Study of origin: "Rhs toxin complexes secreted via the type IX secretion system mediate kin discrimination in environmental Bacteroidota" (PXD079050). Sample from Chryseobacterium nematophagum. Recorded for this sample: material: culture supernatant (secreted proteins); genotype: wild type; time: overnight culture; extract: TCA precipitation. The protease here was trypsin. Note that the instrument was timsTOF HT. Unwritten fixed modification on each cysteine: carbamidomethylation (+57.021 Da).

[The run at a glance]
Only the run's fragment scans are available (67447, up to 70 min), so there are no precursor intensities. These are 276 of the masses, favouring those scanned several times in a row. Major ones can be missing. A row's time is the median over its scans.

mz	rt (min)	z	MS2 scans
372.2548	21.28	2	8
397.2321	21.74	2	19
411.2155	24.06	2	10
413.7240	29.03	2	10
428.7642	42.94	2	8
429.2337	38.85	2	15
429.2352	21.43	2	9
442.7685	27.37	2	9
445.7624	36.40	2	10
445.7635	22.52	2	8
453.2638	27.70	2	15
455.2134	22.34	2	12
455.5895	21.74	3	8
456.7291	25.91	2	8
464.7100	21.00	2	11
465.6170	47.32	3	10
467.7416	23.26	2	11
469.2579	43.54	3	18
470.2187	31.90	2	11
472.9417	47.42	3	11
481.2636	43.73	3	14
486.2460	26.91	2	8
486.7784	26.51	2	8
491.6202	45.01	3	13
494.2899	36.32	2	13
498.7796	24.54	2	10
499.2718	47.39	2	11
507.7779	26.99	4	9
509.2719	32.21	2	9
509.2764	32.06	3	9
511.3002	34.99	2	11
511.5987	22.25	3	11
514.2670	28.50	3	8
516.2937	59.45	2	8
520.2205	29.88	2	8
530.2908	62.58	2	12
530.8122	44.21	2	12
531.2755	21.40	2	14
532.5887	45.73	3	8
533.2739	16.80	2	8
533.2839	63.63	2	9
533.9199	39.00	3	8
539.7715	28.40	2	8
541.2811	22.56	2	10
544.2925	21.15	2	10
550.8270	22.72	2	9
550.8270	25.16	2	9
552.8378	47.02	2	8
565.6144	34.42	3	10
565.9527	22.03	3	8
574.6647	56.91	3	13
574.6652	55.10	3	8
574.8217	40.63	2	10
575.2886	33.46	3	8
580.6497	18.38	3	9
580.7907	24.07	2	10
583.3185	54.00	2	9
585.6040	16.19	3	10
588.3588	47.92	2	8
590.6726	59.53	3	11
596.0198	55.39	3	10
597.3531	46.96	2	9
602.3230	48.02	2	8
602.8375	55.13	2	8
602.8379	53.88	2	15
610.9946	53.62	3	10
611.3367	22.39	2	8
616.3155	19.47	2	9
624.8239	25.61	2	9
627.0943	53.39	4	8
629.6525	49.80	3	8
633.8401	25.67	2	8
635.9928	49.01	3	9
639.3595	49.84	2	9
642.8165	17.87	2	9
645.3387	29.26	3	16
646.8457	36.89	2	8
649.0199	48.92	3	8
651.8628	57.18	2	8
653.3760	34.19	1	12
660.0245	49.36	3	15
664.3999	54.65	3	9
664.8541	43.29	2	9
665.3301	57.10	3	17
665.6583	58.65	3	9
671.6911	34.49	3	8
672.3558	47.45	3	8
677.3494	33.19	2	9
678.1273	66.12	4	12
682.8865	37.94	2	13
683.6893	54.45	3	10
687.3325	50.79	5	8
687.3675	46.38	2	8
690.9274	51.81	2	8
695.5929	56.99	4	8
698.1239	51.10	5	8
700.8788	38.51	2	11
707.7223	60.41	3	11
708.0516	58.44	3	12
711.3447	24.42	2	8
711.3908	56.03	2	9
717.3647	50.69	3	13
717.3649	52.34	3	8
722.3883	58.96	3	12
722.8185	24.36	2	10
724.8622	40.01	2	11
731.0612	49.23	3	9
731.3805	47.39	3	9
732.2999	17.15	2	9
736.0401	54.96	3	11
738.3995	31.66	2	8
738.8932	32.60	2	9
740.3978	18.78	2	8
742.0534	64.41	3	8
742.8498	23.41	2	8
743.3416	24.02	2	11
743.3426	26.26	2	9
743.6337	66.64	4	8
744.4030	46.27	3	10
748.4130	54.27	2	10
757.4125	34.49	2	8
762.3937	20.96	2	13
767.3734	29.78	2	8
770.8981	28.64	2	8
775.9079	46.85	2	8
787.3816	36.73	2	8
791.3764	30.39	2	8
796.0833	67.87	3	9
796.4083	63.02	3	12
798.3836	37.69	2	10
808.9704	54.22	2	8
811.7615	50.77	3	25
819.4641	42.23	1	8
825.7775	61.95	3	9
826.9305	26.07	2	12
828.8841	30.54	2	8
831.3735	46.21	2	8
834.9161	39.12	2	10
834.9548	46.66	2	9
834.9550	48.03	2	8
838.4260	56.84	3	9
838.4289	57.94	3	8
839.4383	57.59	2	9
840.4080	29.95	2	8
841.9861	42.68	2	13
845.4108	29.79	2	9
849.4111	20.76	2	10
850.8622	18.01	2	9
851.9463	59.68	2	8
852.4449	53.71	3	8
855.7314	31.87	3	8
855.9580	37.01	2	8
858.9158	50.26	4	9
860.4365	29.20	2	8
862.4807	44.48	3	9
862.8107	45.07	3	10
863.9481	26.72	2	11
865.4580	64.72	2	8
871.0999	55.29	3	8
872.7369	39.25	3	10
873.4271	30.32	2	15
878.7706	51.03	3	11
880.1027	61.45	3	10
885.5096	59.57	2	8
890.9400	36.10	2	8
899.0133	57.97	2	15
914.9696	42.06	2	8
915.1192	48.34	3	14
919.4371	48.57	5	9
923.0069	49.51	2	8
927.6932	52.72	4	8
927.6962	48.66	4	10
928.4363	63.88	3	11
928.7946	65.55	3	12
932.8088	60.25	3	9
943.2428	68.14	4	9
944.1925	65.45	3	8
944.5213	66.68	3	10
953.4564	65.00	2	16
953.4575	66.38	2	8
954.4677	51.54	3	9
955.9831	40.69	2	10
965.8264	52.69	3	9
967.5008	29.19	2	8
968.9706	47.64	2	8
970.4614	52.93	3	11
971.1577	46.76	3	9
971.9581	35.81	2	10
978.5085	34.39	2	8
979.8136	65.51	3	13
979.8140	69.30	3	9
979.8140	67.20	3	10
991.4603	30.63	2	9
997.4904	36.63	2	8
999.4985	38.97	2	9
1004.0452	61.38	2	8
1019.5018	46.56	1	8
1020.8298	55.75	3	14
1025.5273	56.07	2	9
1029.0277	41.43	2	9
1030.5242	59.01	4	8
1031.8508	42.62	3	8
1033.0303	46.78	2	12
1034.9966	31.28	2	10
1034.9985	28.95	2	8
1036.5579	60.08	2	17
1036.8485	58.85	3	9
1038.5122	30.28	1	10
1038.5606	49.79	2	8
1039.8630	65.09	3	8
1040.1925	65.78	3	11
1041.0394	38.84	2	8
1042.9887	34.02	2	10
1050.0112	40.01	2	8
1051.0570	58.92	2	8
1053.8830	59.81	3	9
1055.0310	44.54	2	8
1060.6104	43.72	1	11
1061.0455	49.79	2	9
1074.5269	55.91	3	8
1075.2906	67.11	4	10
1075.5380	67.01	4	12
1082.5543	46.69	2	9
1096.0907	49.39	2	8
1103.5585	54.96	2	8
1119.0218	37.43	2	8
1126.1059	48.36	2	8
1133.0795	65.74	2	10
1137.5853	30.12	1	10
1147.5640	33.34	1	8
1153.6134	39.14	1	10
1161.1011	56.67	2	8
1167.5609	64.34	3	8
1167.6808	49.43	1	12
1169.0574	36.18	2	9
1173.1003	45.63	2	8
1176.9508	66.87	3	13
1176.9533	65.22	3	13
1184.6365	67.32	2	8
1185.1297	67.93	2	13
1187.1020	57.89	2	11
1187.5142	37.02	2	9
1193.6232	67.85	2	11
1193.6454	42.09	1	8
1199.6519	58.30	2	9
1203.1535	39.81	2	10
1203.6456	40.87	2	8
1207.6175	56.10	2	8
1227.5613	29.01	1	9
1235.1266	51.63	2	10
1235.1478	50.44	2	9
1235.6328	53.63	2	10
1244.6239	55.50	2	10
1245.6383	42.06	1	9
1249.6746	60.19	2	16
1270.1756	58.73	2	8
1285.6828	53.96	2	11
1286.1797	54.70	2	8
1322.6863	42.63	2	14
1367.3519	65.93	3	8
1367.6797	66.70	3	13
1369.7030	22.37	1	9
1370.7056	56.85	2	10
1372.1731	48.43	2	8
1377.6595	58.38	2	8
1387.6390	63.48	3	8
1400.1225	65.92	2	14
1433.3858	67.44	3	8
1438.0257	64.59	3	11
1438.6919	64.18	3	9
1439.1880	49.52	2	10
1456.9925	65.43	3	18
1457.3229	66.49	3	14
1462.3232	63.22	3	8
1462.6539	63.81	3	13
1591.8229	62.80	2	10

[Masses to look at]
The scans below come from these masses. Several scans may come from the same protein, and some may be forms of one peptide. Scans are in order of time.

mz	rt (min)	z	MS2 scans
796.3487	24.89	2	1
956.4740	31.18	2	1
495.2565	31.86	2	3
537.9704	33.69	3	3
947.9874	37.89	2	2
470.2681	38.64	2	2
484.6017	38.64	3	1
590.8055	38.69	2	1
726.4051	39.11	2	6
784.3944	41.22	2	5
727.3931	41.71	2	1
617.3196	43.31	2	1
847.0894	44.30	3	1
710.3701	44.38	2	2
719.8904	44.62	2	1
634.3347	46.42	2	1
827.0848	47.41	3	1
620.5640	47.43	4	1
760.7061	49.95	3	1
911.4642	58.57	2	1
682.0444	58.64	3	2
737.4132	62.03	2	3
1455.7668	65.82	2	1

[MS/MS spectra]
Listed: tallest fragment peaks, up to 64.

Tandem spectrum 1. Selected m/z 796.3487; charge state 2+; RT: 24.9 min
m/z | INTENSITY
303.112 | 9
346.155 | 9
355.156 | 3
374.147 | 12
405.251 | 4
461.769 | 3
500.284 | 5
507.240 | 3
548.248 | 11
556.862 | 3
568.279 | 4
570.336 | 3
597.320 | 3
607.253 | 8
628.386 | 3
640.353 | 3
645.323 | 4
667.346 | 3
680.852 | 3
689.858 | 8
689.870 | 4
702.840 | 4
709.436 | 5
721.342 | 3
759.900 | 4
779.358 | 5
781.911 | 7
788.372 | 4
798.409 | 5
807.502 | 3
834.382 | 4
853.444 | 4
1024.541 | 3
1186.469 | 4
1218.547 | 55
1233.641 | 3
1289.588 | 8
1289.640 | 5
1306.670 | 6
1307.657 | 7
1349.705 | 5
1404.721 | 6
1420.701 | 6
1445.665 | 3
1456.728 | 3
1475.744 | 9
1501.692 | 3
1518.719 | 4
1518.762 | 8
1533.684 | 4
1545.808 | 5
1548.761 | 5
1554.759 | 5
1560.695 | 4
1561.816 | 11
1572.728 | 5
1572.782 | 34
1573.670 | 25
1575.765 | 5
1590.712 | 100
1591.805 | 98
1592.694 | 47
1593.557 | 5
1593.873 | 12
Sequence: MGNAPGTENLSDEEK - 90%
Annotation: {"y5": 607.25, "y7 +NL": 834.38, "y11": 1218.55, "y12 +A": 1289.59, "b3 +MGN": 303.11, "b4 +A": 374.15, "a4": 346.16}

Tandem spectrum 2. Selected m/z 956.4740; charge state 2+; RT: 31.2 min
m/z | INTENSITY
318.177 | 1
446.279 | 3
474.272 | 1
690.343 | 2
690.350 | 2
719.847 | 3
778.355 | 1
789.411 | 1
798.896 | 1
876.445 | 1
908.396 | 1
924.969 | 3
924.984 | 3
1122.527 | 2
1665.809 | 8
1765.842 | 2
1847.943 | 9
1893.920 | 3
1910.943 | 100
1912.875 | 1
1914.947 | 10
Sequence: FVAGVTDVSKEM[Oxidation]GGIQ[Deamidated]EK - 80%
Annotation: {"y8": 908.40, "y13++": 719.85, "y16 +AGV": 1665.81, "b3 +FVA": 318.18, "b5 +GV": 474.27, "b7 +TD": 690.34, "b8 +V": 789.41, "b9 +S": 876.45, "b17": 1765.84, "a5": 446.28}

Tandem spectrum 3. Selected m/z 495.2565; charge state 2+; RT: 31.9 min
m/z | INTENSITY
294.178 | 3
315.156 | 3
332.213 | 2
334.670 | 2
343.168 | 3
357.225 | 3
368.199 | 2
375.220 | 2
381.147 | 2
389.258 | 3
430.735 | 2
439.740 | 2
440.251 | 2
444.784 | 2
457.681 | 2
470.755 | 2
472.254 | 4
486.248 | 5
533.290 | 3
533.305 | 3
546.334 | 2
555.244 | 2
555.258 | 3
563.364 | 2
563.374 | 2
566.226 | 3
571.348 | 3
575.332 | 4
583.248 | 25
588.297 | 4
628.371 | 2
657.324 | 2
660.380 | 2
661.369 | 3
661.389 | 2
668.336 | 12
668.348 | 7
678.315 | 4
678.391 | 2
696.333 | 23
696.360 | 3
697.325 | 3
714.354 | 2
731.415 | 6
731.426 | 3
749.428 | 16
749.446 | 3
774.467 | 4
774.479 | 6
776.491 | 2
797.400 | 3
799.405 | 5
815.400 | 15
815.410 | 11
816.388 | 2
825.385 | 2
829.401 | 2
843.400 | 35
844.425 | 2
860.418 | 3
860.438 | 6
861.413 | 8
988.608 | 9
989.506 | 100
Sequence: [Gln->pyro-Glu]-QEADRLFK - 99%
Annotation: {"y2 +FK": 294.18, "y4 +RL": 563.36, "y5 +D": 678.39, "y6 +A": 749.43, "y6++": 375.22, "y7++ +E": 439.74, "b5": 583.25, "b6 +L": 696.33, "b7 +F": 843.40, "y4-NH3": 546.33, "y5-H2O": 660.38, "y5-NH3": 661.37, "y6-H2O": 731.42, "y7-H2O++": 430.74, "b5-NH3": 566.23, "b6-H2O": 678.32, "b7-H2O": 825.39, "a6": 668.34, "a7": 815.40, "p-H2O++": 486.25, "p": 989.51}
Probably co-isolated: TLLKDITGK (2+, m/z 494.81): y5 533.29, b5 571.35, y6 661.39, y7 774.47

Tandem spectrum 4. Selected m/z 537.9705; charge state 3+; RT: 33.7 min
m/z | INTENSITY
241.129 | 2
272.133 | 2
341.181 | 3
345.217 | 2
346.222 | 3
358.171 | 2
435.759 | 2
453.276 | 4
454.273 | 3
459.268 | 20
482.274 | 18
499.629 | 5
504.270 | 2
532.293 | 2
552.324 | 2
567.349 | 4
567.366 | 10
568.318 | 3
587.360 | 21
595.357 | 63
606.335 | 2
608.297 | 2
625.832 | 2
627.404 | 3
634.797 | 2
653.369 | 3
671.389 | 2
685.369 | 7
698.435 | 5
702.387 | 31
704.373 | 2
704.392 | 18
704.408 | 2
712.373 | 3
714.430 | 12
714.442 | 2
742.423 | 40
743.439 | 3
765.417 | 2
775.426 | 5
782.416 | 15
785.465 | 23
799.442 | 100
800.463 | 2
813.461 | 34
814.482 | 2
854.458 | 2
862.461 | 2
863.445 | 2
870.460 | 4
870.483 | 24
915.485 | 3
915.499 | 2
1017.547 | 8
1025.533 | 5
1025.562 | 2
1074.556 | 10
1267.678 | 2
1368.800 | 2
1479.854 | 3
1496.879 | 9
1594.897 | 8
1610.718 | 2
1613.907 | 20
Sequence: DRPIIFAPDKNLGR - 99%
Annotation: {"y4": 459.27, "y5 +K": 587.36, "y6 +D": 702.39, "y7 +P": 799.44, "y8 +A": 870.48, "y9 +F": 1017.55, "y13": 1496.88, "y13+++": 499.63, "b2 +DR": 272.13, "b4 +PI": 482.27, "b5 +I": 595.36, "b6 +F": 742.42, "b7 +A": 813.46, "b9 +PD": 1025.53, "b11 +KN": 1267.68, "y6-NH3": 685.37, "y7-NH3": 782.42, "y13-NH3": 1479.85, "b9-H2O++": 504.27, "b10-H2O++": 568.32, "b11-NH3++": 625.83, "a6": 714.43, "a7": 785.47, "p-NH3+++": 532.29, "internal PDK": 341.18, "internal DKN": 358.17}

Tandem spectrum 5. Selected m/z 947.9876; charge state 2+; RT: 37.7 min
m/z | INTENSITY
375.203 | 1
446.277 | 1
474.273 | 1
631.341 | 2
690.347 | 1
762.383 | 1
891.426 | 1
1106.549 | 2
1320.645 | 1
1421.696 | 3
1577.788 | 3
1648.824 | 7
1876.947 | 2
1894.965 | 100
Sequence: FVAGVTDVSKEMGGIQEK - 99%
Annotation: {"y6": 631.34, "y7 +M": 762.38, "y8 +E": 891.43, "y10 +SK": 1106.55, "y12 +DV": 1320.65, "y13 +T": 1421.70, "y15 +GV": 1577.79, "y16 +A": 1648.82, "b4": 375.20, "b5 +V": 474.27, "b7 +TD": 690.35, "a5": 446.28, "p": 1894.97}

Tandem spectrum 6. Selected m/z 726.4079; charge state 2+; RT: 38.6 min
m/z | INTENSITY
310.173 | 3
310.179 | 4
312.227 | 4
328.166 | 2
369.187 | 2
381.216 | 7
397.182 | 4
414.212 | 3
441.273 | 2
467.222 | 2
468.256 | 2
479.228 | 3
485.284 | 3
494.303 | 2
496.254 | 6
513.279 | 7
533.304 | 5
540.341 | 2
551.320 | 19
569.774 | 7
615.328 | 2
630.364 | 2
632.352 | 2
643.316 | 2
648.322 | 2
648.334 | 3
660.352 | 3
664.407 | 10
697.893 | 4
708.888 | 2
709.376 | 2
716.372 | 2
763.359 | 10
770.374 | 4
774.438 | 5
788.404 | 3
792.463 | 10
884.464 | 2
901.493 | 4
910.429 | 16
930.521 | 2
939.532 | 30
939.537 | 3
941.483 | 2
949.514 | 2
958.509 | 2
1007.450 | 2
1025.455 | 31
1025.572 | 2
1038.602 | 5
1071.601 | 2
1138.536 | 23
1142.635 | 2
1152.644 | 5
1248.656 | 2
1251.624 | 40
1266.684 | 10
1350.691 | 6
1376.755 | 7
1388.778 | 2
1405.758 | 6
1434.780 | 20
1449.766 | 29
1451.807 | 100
Sequence: GKNNVFQIGLAYK - 99%
Annotation: {"y2 +YK": 310.18, "y3 +A": 381.22, "y4 +L": 494.30, "y5 +G": 551.32, "y6 +I": 664.41, "y7 +Q": 792.46, "y8 +F": 939.53, "y9 +V": 1038.60, "y10 +N": 1152.64, "y11 +N": 1266.68, "y12++ +K": 697.89, "b4": 414.21, "b5 +V": 513.28, "b6 +F": 660.35, "b7 +Q": 788.40, "b8 +I": 901.49, "b9 +G": 958.51, "b10 +L": 1071.60, "b11 +A": 1142.64, "b4-NH3": 397.18, "b5-NH3": 496.25, "b6-NH3": 643.32, "b8-NH3": 884.46, "b9-NH3": 941.48, "a5": 485.28, "a6": 632.35, "a9": 930.52, "p": 1451.81, "internal NNV": 328.17}
Probably co-isolated: VVILDFDDEKTR (2+, m/z 725.39): b3 312.23, y4 533.30, b5 540.34, y5 648.33, y6 763.36, y7 910.43, y8 1025.46, y9 1138.54, y10 1251.62, y11 1350.69

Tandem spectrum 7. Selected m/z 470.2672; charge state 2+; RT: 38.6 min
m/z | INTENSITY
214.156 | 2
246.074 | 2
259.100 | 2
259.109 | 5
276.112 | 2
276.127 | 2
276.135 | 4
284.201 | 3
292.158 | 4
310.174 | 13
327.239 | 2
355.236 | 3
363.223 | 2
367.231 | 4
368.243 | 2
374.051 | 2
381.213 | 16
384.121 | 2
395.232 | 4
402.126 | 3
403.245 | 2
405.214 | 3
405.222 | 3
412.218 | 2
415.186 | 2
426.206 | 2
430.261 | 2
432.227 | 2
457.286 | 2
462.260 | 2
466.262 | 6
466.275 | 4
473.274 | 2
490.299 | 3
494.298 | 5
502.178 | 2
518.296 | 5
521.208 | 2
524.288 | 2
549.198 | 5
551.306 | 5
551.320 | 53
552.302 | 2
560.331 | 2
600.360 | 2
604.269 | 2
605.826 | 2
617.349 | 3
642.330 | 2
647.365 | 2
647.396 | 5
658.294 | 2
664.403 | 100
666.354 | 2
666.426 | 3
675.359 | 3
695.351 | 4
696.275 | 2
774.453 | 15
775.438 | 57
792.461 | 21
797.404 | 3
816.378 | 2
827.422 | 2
Relative to scan 6, this peptide measures about 512.28 Da lighter. Shared peaks include scan 6's y2, y3, y4, y5, y6 and y7.
Sequence: FQIGLAYK - 99%
Annotation: {"y2 +YK": 310.17, "y3 +A": 381.21, "y4 +L": 494.30, "y5 +G": 551.32, "y6 +I": 664.40, "y7 +Q": 792.46, "b2 +FQ": 276.14, "y7-NH3": 775.44, "b2-NH3": 259.11, "internal IGLA": 355.24, "internal GLAY": 405.21}

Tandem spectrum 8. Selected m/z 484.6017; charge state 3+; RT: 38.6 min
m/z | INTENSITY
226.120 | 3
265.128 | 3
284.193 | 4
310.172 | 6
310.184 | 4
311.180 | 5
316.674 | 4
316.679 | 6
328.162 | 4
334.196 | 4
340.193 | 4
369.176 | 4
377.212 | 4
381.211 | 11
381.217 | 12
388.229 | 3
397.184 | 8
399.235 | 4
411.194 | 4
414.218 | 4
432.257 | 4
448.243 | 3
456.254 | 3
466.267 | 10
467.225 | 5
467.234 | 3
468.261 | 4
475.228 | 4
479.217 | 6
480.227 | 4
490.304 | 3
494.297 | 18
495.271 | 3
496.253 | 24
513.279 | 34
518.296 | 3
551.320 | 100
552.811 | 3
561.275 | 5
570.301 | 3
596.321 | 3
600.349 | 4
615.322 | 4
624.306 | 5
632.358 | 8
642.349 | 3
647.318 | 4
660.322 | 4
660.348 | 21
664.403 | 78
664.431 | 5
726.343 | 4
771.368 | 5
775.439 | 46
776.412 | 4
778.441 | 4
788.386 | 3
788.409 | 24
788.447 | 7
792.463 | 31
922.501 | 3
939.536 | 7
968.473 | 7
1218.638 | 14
The same neutral mass as scan 6, at another charge and at about the same time. Recurring here: scan 6's b7, y2, y3, y4, y5, y6, y7 and y8.
Sequence: GKNNVFQIGLAYK - 99%
Annotation: {"y2 +YK": 310.17, "y3 +A": 381.21, "y4 +L": 494.30, "y5 +G": 551.32, "y6 +I": 664.40, "y7 +Q": 792.46, "y8 +F": 939.54, "b5": 513.28, "b6 +F": 660.35, "b7 +Q": 788.41, "y7-NH3": 775.44, "y8-NH3": 922.50, "b4-NH3": 397.18, "b5-H2O": 495.27, "b5-NH3": 496.25, "b7-NH3": 771.37, "internal NNV": 328.16, "internal KNNV": 456.25, "internal NNVF": 475.23}

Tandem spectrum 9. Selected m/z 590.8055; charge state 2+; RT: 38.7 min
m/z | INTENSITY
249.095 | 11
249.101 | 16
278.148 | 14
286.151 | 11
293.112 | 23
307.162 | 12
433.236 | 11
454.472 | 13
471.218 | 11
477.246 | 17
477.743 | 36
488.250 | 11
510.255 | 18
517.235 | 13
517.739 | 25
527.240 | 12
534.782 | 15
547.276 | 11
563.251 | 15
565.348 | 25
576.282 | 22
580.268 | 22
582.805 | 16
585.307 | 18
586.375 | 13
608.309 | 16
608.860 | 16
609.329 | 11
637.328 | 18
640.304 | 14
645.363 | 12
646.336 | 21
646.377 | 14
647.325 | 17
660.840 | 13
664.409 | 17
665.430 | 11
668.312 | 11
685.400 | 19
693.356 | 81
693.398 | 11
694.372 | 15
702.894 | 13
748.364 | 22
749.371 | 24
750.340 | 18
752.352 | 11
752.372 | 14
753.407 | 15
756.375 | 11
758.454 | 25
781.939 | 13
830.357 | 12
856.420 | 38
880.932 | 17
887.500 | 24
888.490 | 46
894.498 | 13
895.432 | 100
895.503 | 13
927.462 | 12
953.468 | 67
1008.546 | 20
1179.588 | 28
Sequence: LNPYLNFDGK - 90%
Annotation: {"y5": 580.27, "y6 +L": 693.36, "y7 +Y": 856.42, "y8 +P": 953.47, "y8++": 477.25, "b4": 488.25, "y5-NH3": 563.25, "b4-NH3": 471.22, "internal PYLNFD": 750.34}

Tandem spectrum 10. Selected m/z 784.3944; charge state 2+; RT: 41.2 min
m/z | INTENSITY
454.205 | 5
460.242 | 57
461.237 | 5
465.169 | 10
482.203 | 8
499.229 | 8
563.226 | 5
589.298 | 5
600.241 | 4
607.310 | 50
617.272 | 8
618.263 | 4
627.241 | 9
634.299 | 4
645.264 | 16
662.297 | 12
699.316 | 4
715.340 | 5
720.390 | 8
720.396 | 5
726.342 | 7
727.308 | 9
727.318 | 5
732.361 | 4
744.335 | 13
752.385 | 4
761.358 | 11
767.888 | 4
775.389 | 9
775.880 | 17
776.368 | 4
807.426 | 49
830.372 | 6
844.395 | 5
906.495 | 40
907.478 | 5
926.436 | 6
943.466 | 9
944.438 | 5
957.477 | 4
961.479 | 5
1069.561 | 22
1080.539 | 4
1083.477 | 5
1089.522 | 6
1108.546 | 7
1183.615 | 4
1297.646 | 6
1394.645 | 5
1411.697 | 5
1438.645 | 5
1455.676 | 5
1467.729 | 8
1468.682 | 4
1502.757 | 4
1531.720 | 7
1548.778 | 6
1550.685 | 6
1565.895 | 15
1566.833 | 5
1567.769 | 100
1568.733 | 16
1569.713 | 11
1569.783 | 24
Sequence: VGNNNYVSIFPESK - 99%
Annotation: {"y4": 460.24, "y5 +F": 607.31, "y6 +I": 720.39, "y7 +S": 807.43, "y8 +V": 906.50, "y9 +Y": 1069.56, "y10 +N": 1183.62, "y11 +N": 1297.65, "y12 +N": 1411.70, "b5": 499.23, "b6 +Y": 662.30, "b7 +V": 761.36, "b9 +SI": 961.48, "b10 +F": 1108.55, "y5-H2O": 589.30, "y12-NH3": 1394.65, "y13-NH3++": 726.34, "b5-NH3": 482.20, "b6-NH3": 645.26, "b7-NH3": 744.34, "b8-H2O": 830.37, "b9-H2O": 943.47, "b9-NH3": 944.44, "a6": 634.30, "p-H2O++": 775.39, "p-NH3++": 775.88}

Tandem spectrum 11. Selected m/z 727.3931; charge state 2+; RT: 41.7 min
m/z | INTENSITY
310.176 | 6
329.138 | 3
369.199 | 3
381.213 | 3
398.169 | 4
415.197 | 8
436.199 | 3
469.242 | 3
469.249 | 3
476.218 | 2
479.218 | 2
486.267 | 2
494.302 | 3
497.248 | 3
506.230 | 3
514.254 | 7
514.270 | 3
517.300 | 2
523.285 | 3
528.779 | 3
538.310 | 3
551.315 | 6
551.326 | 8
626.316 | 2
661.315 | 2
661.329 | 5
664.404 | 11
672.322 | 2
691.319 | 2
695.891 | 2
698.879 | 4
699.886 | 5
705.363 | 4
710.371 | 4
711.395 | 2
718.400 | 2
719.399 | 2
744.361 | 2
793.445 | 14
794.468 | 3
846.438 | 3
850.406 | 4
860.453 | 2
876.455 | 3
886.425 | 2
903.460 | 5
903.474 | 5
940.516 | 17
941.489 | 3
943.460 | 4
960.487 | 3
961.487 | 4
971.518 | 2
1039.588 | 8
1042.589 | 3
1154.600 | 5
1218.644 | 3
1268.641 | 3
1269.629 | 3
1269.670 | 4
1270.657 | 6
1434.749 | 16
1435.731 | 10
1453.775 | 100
Compared with scan 6, the neutral mass is about 1.97 Da heavier. Shared peaks include scan 6's y2, y3, y4, y5 and y6. Moved by the same mass, divided by the ion's charge: scan 6's b8 to 903.46, b9 to 960.49, y10 to 1154.60, y11 to 1268.64, y12++ to 698.88.
Sequence: GKNN[Deamidated]VFQ[Deamidated]IGLAYK - 95%
Annotation: {"y2 +YK": 310.18, "y3 +A": 381.21, "y4 +L": 494.30, "y5 +G": 551.32, "y6 +I": 664.40, "y7 +Q[Deamidated]": 793.45, "y8 +F": 940.52, "y9 +V": 1039.59, "y10 +N[Deamidated]": 1154.60, "y11 +N": 1268.64, "y12++ +K": 698.88, "b4": 415.20, "b5 +V": 514.25, "b6 +F": 661.33, "b8 +Q[Deamidated]I": 903.46, "b9 +G": 960.49, "y11-NH3++": 626.32, "b4-NH3": 398.17, "b8-NH3": 886.43, "b9-NH3": 943.46, "b10-NH3++": 528.78, "a5": 486.27, "p": 1453.78}

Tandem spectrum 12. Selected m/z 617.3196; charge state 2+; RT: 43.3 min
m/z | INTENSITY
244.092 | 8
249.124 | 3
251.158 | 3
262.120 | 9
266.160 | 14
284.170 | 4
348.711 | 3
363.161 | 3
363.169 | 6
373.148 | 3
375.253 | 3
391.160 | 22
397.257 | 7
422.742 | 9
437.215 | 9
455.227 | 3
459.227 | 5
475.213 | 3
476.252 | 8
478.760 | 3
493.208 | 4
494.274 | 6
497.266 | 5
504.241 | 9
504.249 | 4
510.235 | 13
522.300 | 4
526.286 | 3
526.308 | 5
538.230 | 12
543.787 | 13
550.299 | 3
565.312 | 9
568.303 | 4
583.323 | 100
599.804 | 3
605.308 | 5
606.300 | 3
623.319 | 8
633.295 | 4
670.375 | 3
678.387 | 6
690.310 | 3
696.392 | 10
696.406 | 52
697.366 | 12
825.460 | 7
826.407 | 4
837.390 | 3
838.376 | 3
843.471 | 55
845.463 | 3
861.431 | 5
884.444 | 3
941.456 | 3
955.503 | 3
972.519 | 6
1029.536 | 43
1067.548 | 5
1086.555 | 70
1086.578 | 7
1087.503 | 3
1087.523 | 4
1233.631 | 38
Sequence: FGGEFLGEIHK - 99%
Annotation: {"y2 +HK": 284.17, "y3 +I": 397.26, "y4 +E": 526.31, "y5 +G": 583.32, "y6 +L": 696.41, "y6++": 348.71, "y7 +F": 843.47, "y8 +E": 972.52, "y9 +G": 1029.54, "y10 +G": 1086.56, "y10++": 543.79, "b3 +FGG": 262.12, "b4 +E": 391.16, "b5 +F": 538.23, "b8 +LGE": 837.39, "b10 +IH": 1087.52, "y2-H2O": 266.16, "y5-H2O": 565.31, "y6-H2O": 678.39, "y7-H2O": 825.46, "y8-NH3": 955.50, "b4-H2O": 373.15, "b6-H2O": 633.30, "a4": 363.17, "a5": 510.24, "p": 1233.63, "internal GGE": 244.09, "internal GEIH": 437.22}

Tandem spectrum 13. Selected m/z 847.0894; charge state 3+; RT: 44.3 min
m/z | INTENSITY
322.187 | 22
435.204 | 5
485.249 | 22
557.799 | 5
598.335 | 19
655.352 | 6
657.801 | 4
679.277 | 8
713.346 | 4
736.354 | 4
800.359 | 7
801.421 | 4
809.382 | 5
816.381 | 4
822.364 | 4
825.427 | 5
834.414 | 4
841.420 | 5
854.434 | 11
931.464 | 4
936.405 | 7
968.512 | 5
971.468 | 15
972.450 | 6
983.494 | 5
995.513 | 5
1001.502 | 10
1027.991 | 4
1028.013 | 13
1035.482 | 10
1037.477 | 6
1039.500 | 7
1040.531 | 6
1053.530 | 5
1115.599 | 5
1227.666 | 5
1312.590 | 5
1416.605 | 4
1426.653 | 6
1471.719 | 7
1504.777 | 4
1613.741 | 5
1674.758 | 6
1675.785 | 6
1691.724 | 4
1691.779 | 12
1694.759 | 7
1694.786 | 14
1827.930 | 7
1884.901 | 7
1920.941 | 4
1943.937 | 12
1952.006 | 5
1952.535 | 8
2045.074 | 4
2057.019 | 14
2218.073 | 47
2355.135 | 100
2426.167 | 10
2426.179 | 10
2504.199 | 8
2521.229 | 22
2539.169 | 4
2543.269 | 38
Sequence: LAHYIGSTSALLNYVEKEDCQK - 99%
Annotation: {"y3 +CQK": 435.20, "y5 +ED": 679.28, "y7 +EK": 936.41, "y8 +V": 1035.48, "y10 +NY": 1312.59, "y11++ +L": 713.35, "y16": 1884.90, "y17++ +G": 971.47, "y18++ +I": 1028.01, "y19 +Y": 2218.07, "y20 +H": 2355.14, "y21 +A": 2426.17, "b3 +LAH": 322.19, "b4 +Y": 485.25, "b5 +I": 598.34, "b6 +G": 655.35, "b10": 1001.50, "b11++ +L": 557.80, "b12 +L": 1227.67, "b14 +NY": 1504.78, "b18++": 995.51, "b8-H2O": 825.43, "b10-H2O": 983.49, "p-NH3+++": 841.42}

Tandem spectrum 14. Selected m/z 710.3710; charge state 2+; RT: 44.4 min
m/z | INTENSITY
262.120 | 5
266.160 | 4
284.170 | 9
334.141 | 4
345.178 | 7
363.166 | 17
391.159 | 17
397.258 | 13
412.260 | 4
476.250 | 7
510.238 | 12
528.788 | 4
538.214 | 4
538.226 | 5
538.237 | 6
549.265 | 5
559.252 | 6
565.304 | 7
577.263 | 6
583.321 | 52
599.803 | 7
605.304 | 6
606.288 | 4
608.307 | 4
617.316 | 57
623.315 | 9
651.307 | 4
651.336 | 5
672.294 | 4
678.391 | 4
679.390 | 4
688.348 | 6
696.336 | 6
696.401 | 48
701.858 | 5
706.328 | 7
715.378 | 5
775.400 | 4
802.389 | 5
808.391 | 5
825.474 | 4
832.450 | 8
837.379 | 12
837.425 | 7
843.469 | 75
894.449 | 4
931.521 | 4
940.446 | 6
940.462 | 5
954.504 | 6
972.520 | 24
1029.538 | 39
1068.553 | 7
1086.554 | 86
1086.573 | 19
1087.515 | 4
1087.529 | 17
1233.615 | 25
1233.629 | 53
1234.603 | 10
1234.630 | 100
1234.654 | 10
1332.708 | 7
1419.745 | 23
Compared with scan 12, the neutral mass is about 186.10 Da heavier. Recurring here: that scan's y2, y3, y5, y6, y7, y8, y9 and y10. Moved by the same mass: scan 12's b4 to 577.26 (b6 here).
Sequence: SVFGGEFLGEIHK - 99%
Annotation: {"y2 +HK": 284.17, "y3 +I": 397.26, "y5 +GE": 583.32, "y6 +L": 696.40, "y7 +F": 843.47, "y8 +E": 972.52, "y9 +G": 1029.54, "y10 +G": 1086.55, "y11 +F": 1233.63, "y11++": 617.32, "y12 +V": 1332.71, "b6": 577.26, "b8 +FL": 837.43, "b9 +G": 894.45, "y2-H2O": 266.16, "y5-H2O": 565.30, "y6-H2O": 678.39, "y6-NH3": 679.39, "y7-H2O": 825.47, "y8-H2O": 954.50, "y10-H2O": 1068.55, "y11-H2O++": 608.31, "b6-H2O": 559.25, "b7-H2O": 706.33, "a6": 549.27, "p-NH3++": 701.86, "internal FGG": 262.12, "internal GEF": 334.14}

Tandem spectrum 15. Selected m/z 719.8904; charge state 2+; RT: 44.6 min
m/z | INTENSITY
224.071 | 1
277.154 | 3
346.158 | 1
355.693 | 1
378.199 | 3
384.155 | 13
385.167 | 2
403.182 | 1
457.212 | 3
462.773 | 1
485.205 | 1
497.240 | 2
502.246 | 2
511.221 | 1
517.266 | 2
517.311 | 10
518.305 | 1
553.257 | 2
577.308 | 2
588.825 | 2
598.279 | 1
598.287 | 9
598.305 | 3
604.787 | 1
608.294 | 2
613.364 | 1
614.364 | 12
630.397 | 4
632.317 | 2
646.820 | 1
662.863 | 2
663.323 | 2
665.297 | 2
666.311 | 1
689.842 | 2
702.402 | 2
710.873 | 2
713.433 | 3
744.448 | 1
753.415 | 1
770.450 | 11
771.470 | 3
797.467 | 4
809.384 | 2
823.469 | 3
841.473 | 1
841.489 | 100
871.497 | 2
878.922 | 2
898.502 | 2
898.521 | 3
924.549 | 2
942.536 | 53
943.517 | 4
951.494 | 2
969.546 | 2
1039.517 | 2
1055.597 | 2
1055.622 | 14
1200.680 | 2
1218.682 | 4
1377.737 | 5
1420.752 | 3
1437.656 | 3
Sequence: GYYITPNIGLTAR - 99%
Annotation: {"y5": 517.31, "y6 +I": 630.40, "y8 +PN": 841.49, "y9 +T": 942.54, "y10 +I": 1055.62, "y11 +Y": 1218.68, "b3 +GYY": 384.16, "b4 +I": 497.24, "b5 +T": 598.29, "b7 +PN": 809.38, "y6-NH3": 613.36, "y11-H2O": 1200.68, "internal YI": 277.15, "internal YIT": 378.20}

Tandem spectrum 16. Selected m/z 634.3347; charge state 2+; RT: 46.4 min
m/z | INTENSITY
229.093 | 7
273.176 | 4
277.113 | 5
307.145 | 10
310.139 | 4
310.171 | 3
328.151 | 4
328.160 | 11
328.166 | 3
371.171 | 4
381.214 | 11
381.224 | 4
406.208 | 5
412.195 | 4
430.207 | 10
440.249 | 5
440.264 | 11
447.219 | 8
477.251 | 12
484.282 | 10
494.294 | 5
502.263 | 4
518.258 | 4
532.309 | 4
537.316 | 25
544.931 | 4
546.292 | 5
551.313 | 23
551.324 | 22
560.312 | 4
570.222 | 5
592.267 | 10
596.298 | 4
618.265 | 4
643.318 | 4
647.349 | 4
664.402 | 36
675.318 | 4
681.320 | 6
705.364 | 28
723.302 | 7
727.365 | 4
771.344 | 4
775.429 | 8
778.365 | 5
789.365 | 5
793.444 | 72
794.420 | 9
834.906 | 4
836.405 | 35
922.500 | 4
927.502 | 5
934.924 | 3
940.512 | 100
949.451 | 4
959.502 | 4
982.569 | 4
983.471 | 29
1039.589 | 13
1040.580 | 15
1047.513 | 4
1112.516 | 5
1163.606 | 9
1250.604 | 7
Against scan 11, this peptide measures about 186.12 Da lighter. Shared peaks include that scan's y2, y3, y4, y5, y6, y7, y8 and y9.
Sequence: NNVFQ[Deamidated]IGLAYK - 99%
Annotation: {"y2 +YK": 310.17, "y3 +A": 381.21, "y4 +L": 494.29, "y5 +G": 551.32, "y6 +I": 664.40, "y7 +Q[Deamidated]": 793.44, "y8 +F": 940.51, "y9 +V": 1039.59, "b2 +NN": 229.09, "b3 +V": 328.16}

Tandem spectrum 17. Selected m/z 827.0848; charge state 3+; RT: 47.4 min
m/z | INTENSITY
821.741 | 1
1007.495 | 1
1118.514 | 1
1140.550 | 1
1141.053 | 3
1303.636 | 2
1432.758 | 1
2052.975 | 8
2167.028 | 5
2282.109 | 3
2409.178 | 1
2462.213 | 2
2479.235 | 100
Sequence: AKLNPYLNFDGKAEEAFNFYK - 90%
Annotation: {"y9": 1118.51, "y11 +GK": 1303.64, "y17": 2052.98, "y18 +N": 2167.03, "y19++ +L": 1140.55, "b13": 1432.76, "p": 2479.24, "y19++ 13C": 1141.05}

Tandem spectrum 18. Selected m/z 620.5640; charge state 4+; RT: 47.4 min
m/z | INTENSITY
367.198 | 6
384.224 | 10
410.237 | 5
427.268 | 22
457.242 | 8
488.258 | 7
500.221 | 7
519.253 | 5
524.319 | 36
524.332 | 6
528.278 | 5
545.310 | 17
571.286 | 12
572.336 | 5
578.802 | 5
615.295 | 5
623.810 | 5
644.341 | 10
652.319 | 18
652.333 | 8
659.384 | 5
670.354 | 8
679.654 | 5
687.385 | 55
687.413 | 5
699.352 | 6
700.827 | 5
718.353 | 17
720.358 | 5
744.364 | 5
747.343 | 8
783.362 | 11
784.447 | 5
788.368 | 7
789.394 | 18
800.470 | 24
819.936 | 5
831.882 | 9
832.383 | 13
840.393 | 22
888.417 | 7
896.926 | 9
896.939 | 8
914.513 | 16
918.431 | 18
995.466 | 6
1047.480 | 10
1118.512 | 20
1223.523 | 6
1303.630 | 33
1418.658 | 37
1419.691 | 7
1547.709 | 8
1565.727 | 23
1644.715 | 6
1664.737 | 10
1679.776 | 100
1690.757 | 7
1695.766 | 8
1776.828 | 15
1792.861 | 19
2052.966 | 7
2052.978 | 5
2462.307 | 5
Same neutral mass as scan 17, in a different charge state and at about the same time. Shared peaks include that scan's y9, y11 and y17.
Sequence: AKLNPYLNFDGKAEEAFNFYK - 99%
Annotation: {"y3 +FYK": 457.24, "y4 +N": 571.29, "y5 +F": 718.35, "y6 +A": 789.39, "y7 +E": 918.43, "y8 +E": 1047.48, "y9 +A": 1118.51, "y10++ +K": 623.81, "y11 +G": 1303.63, "y11++": 652.32, "y12 +D": 1418.66, "y13 +F": 1565.73, "y13++": 783.36, "y14 +N": 1679.78, "y14++": 840.39, "y15 +L": 1792.86, "y15++": 896.93, "y17 +PY": 2052.97, "b4": 427.27, "b5 +P": 524.32, "b6 +Y": 687.39, "b7 +L": 800.47, "b8 +N": 914.51, "y10-NH3++": 615.30, "y12-H2O++": 700.83, "y13-H2O": 1547.71, "y14-NH3++": 831.88, "y15-NH3++": 888.42, "b4-NH3": 410.24, "b6-NH3": 670.35, "a6": 659.38, "y14-NH3++ 13C": 832.38}

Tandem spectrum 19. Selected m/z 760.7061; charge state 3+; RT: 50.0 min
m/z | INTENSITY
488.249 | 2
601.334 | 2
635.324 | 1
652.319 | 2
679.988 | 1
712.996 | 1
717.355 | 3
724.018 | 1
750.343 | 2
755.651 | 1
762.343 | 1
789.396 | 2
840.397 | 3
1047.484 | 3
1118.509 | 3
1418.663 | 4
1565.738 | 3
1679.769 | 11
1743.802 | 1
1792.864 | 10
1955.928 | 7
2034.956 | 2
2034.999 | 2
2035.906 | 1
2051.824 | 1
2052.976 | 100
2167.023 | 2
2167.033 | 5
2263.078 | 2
Against scan 18, the neutral mass is about 199.13 Da lighter. The peaks in common include scan 18's y9, y11++, y12, y13, y14, y14++, y15 and y17. Shifted by that mass: scan 18's b6 to 488.25 (b4 here), b7 to 601.33 (b5 here).
Sequence: LNPYLNFDGKAEEAFNFYK - 99%
Annotation: {"y6": 789.40, "y8 +EE": 1047.48, "y9 +A": 1118.51, "y11++ +GK": 652.32, "y12 +D": 1418.66, "y13 +F": 1565.74, "y14 +N": 1679.77, "y14++": 840.40, "y15 +L": 1792.86, "y16 +Y": 1955.93, "y17 +P": 2052.98, "y18 +N": 2167.02, "b4": 488.25, "b5 +L": 601.33, "y17-H2O": 2034.96, "internal PYLNF": 635.32, "internal PYLNFD": 750.34}

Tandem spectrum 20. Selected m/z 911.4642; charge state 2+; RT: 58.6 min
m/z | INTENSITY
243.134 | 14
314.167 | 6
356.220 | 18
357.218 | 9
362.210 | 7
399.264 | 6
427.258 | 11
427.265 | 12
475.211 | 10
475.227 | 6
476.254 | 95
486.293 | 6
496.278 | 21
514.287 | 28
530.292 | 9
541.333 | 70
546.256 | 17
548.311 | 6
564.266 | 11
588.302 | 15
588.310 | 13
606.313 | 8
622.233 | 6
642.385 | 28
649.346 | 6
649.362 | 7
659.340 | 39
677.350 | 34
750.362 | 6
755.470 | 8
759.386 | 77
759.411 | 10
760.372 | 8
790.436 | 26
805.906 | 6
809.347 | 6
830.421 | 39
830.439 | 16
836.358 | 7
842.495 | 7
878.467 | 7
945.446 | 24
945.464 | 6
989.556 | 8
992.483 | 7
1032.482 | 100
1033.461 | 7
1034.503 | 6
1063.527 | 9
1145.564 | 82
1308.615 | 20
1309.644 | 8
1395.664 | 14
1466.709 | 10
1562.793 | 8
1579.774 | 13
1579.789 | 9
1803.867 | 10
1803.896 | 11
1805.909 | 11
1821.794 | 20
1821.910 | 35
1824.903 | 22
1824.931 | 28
Sequence: LELASYLSDAPWPMTK - 99%
Annotation: {"y4": 476.25, "y6 +PW": 759.39, "y7 +A": 830.42, "y8 +D": 945.45, "y9 +S": 1032.48, "y10 +L": 1145.56, "y11 +Y": 1308.62, "y12 +S": 1395.66, "y13 +A": 1466.71, "y14 +L": 1579.79, "b2 +LE": 243.13, "b3 +L": 356.22, "b4 +A": 427.26, "b5 +S": 514.29, "b6 +Y": 677.35, "b7 +L": 790.44, "b9 +SD": 992.48, "b10 +A": 1063.53, "b5-H2O": 496.28, "b6-H2O": 659.34, "a5": 486.29, "p": 1821.91}

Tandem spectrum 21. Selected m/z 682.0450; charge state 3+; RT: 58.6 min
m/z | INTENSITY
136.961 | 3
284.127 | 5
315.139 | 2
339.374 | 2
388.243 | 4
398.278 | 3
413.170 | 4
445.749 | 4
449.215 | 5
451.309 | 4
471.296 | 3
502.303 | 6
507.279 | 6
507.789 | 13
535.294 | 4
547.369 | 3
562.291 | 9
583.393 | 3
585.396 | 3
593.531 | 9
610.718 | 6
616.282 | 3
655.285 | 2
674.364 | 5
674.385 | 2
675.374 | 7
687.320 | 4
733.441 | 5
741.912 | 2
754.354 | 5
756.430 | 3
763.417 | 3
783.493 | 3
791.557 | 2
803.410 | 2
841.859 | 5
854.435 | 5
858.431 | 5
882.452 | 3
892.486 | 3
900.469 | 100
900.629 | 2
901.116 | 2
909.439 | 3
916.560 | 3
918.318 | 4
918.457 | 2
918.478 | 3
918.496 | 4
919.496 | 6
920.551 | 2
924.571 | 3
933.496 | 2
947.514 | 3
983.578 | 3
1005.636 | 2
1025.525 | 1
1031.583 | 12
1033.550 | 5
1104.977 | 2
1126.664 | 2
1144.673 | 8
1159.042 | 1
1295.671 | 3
Sequence: GYLDIKDLIIPEGEELVK - 90%
Annotation: {"y6": 674.36, "y7 +E": 803.41, "y8 +P": 900.47, "y9++ +I": 507.28, "y13++": 741.91, "b5": 562.29, "b8 +KDL": 918.50, "b9 +I": 1031.58, "b10 +I": 1144.67, "y8-H2O": 882.45, "b9-NH3++": 507.79, "b10-H2O": 1126.66, "internal PEG": 284.13, "internal PEGE": 413.17}

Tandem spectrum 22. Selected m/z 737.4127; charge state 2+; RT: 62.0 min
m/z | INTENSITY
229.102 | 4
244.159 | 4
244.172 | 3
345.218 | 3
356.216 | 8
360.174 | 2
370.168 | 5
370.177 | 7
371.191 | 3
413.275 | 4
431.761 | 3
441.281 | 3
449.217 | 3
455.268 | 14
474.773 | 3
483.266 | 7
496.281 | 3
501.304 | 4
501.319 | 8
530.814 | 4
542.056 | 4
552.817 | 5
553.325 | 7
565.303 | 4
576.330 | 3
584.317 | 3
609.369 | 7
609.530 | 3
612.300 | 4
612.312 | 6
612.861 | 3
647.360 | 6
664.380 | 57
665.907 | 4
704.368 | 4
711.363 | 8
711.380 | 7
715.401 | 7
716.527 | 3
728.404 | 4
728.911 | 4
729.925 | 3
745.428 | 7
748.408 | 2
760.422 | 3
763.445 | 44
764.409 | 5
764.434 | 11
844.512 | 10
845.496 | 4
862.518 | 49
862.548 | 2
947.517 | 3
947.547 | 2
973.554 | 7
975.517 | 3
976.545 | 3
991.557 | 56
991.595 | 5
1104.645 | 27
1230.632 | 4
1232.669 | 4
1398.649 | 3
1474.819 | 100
Sequence: no reliable match

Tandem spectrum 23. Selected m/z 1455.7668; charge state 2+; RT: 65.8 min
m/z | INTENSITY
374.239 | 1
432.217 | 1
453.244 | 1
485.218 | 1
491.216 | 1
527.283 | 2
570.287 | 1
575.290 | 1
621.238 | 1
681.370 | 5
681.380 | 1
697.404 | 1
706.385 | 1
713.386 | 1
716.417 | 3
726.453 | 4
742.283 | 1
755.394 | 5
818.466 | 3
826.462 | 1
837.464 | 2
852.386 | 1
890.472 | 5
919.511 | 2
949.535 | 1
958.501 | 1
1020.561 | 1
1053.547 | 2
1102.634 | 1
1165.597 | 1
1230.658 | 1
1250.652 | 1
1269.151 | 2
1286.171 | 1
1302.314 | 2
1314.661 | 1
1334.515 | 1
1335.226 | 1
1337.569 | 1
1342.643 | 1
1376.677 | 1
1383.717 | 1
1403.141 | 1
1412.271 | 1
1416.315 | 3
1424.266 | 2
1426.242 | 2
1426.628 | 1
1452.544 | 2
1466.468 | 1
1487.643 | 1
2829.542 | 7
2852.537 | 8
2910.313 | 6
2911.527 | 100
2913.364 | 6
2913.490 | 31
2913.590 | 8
Sequence: VM[Oxidation]HIALPIGNDLLMASDIVPSFGQNLK isolated at M+1 - 30% or VM[Oxidation]HIALPIGN[Deamidated]DLLMASDIVPSFGQNLK - 25%
Either deamidation, or the instrument picked a heavier isotope.
Annotation for the leading candidate: {"y3 +NLK": 374.24, "y6 +FGQ": 706.39, "y8 +PS": 890.47, "y10 +IV": 1102.63, "b6": 681.38}

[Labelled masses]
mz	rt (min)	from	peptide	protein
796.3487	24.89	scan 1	MGNAPGTENLSDEEK	VOC family protein (A0A3M7L8F0)
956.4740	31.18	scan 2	FVAGVTDVSKEM[Oxidation]GGIQ[Deamidated]EK (uncertain)	PorT family protein (A0A3M7LBI4), if the peptide is right
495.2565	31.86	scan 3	[Gln->pyro-Glu]-QEADRLFK	VOC family protein (A0A3M7L8F0)
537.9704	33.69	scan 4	DRPIIFAPDKNLGR	nadA
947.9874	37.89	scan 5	FVAGVTDVSKEMGGIQEK	PorT family protein (A0A3M7LBI4)
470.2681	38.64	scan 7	FQIGLAYK	PorT family protein (A0A3M7LBI4)
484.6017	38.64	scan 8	GKNNVFQIGLAYK	PorT family protein (A0A3M7LBI4)
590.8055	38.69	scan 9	LNPYLNFDGK	VOC family protein (A0A3M7L8F0)
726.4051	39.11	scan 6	GKNNVFQIGLAYK	PorT family protein (A0A3M7LBI4)
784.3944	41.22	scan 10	VGNNNYVSIFPESK	VOC family protein (A0A3M7L8F0)
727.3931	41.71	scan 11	GKNN[Deamidated]VFQ[Deamidated]IGLAYK	PorT family protein (A0A3M7LBI4)
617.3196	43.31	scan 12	FGGEFLGEIHK	VOC family protein (A0A3M7L8F0)
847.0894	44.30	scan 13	LAHYIGSTSALLNYVEKEDCQK	nadA
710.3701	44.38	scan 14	SVFGGEFLGEIHK	VOC family protein (A0A3M7L8F0)
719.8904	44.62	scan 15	GYYITPNIGLTAR	PorT family protein (A0A3M7LBI4)
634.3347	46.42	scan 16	NNVFQ[Deamidated]IGLAYK	PorT family protein (A0A3M7LBI4)
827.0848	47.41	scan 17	AKLNPYLNFDGKAEEAFNFYK	VOC family protein (A0A3M7L8F0)
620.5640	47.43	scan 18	AKLNPYLNFDGKAEEAFNFYK	VOC family protein (A0A3M7L8F0)
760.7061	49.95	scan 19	LNPYLNFDGKAEEAFNFYK	VOC family protein (A0A3M7L8F0)
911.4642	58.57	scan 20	LELASYLSDAPWPMTK	DUF2795 domain-containing protein (A0A3M7TC45)
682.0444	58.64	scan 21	GYLDIKDLIIPEGEELVK	nadA
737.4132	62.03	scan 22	no label	-
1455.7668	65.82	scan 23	VM[Oxidation]HIALPIGNDLLMASDIVPSFGQNLK isolated at M+1 (only a guess)	VOC family protein (A0A3M7L8F0), if the peptide is right

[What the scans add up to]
- Scans 1, 3, 9, 10, 12, 14, 17, 18 and 19: 8 peptides of VOC family protein (D1632_12815, A0A3M7L8F0). These scans cover residues 2-50 and 80-101 of its 143 residues. Scan 23 may belong here too.
- Scans 4, 13 and 21: 3 peptides of Quinolinate synthase (nadA, A0A3M7L5C0). These scans cover residues 17-34, 168-181 and 234-255 of its 339 residues.
- Scans 5, 6, 7, 8, 11, 15 and 16: 5 peptides of PorT family protein (D1632_11095, A0A3M7LBI4). These scans cover residues 153-196 of its 198 residues. Scan 2 may belong here too.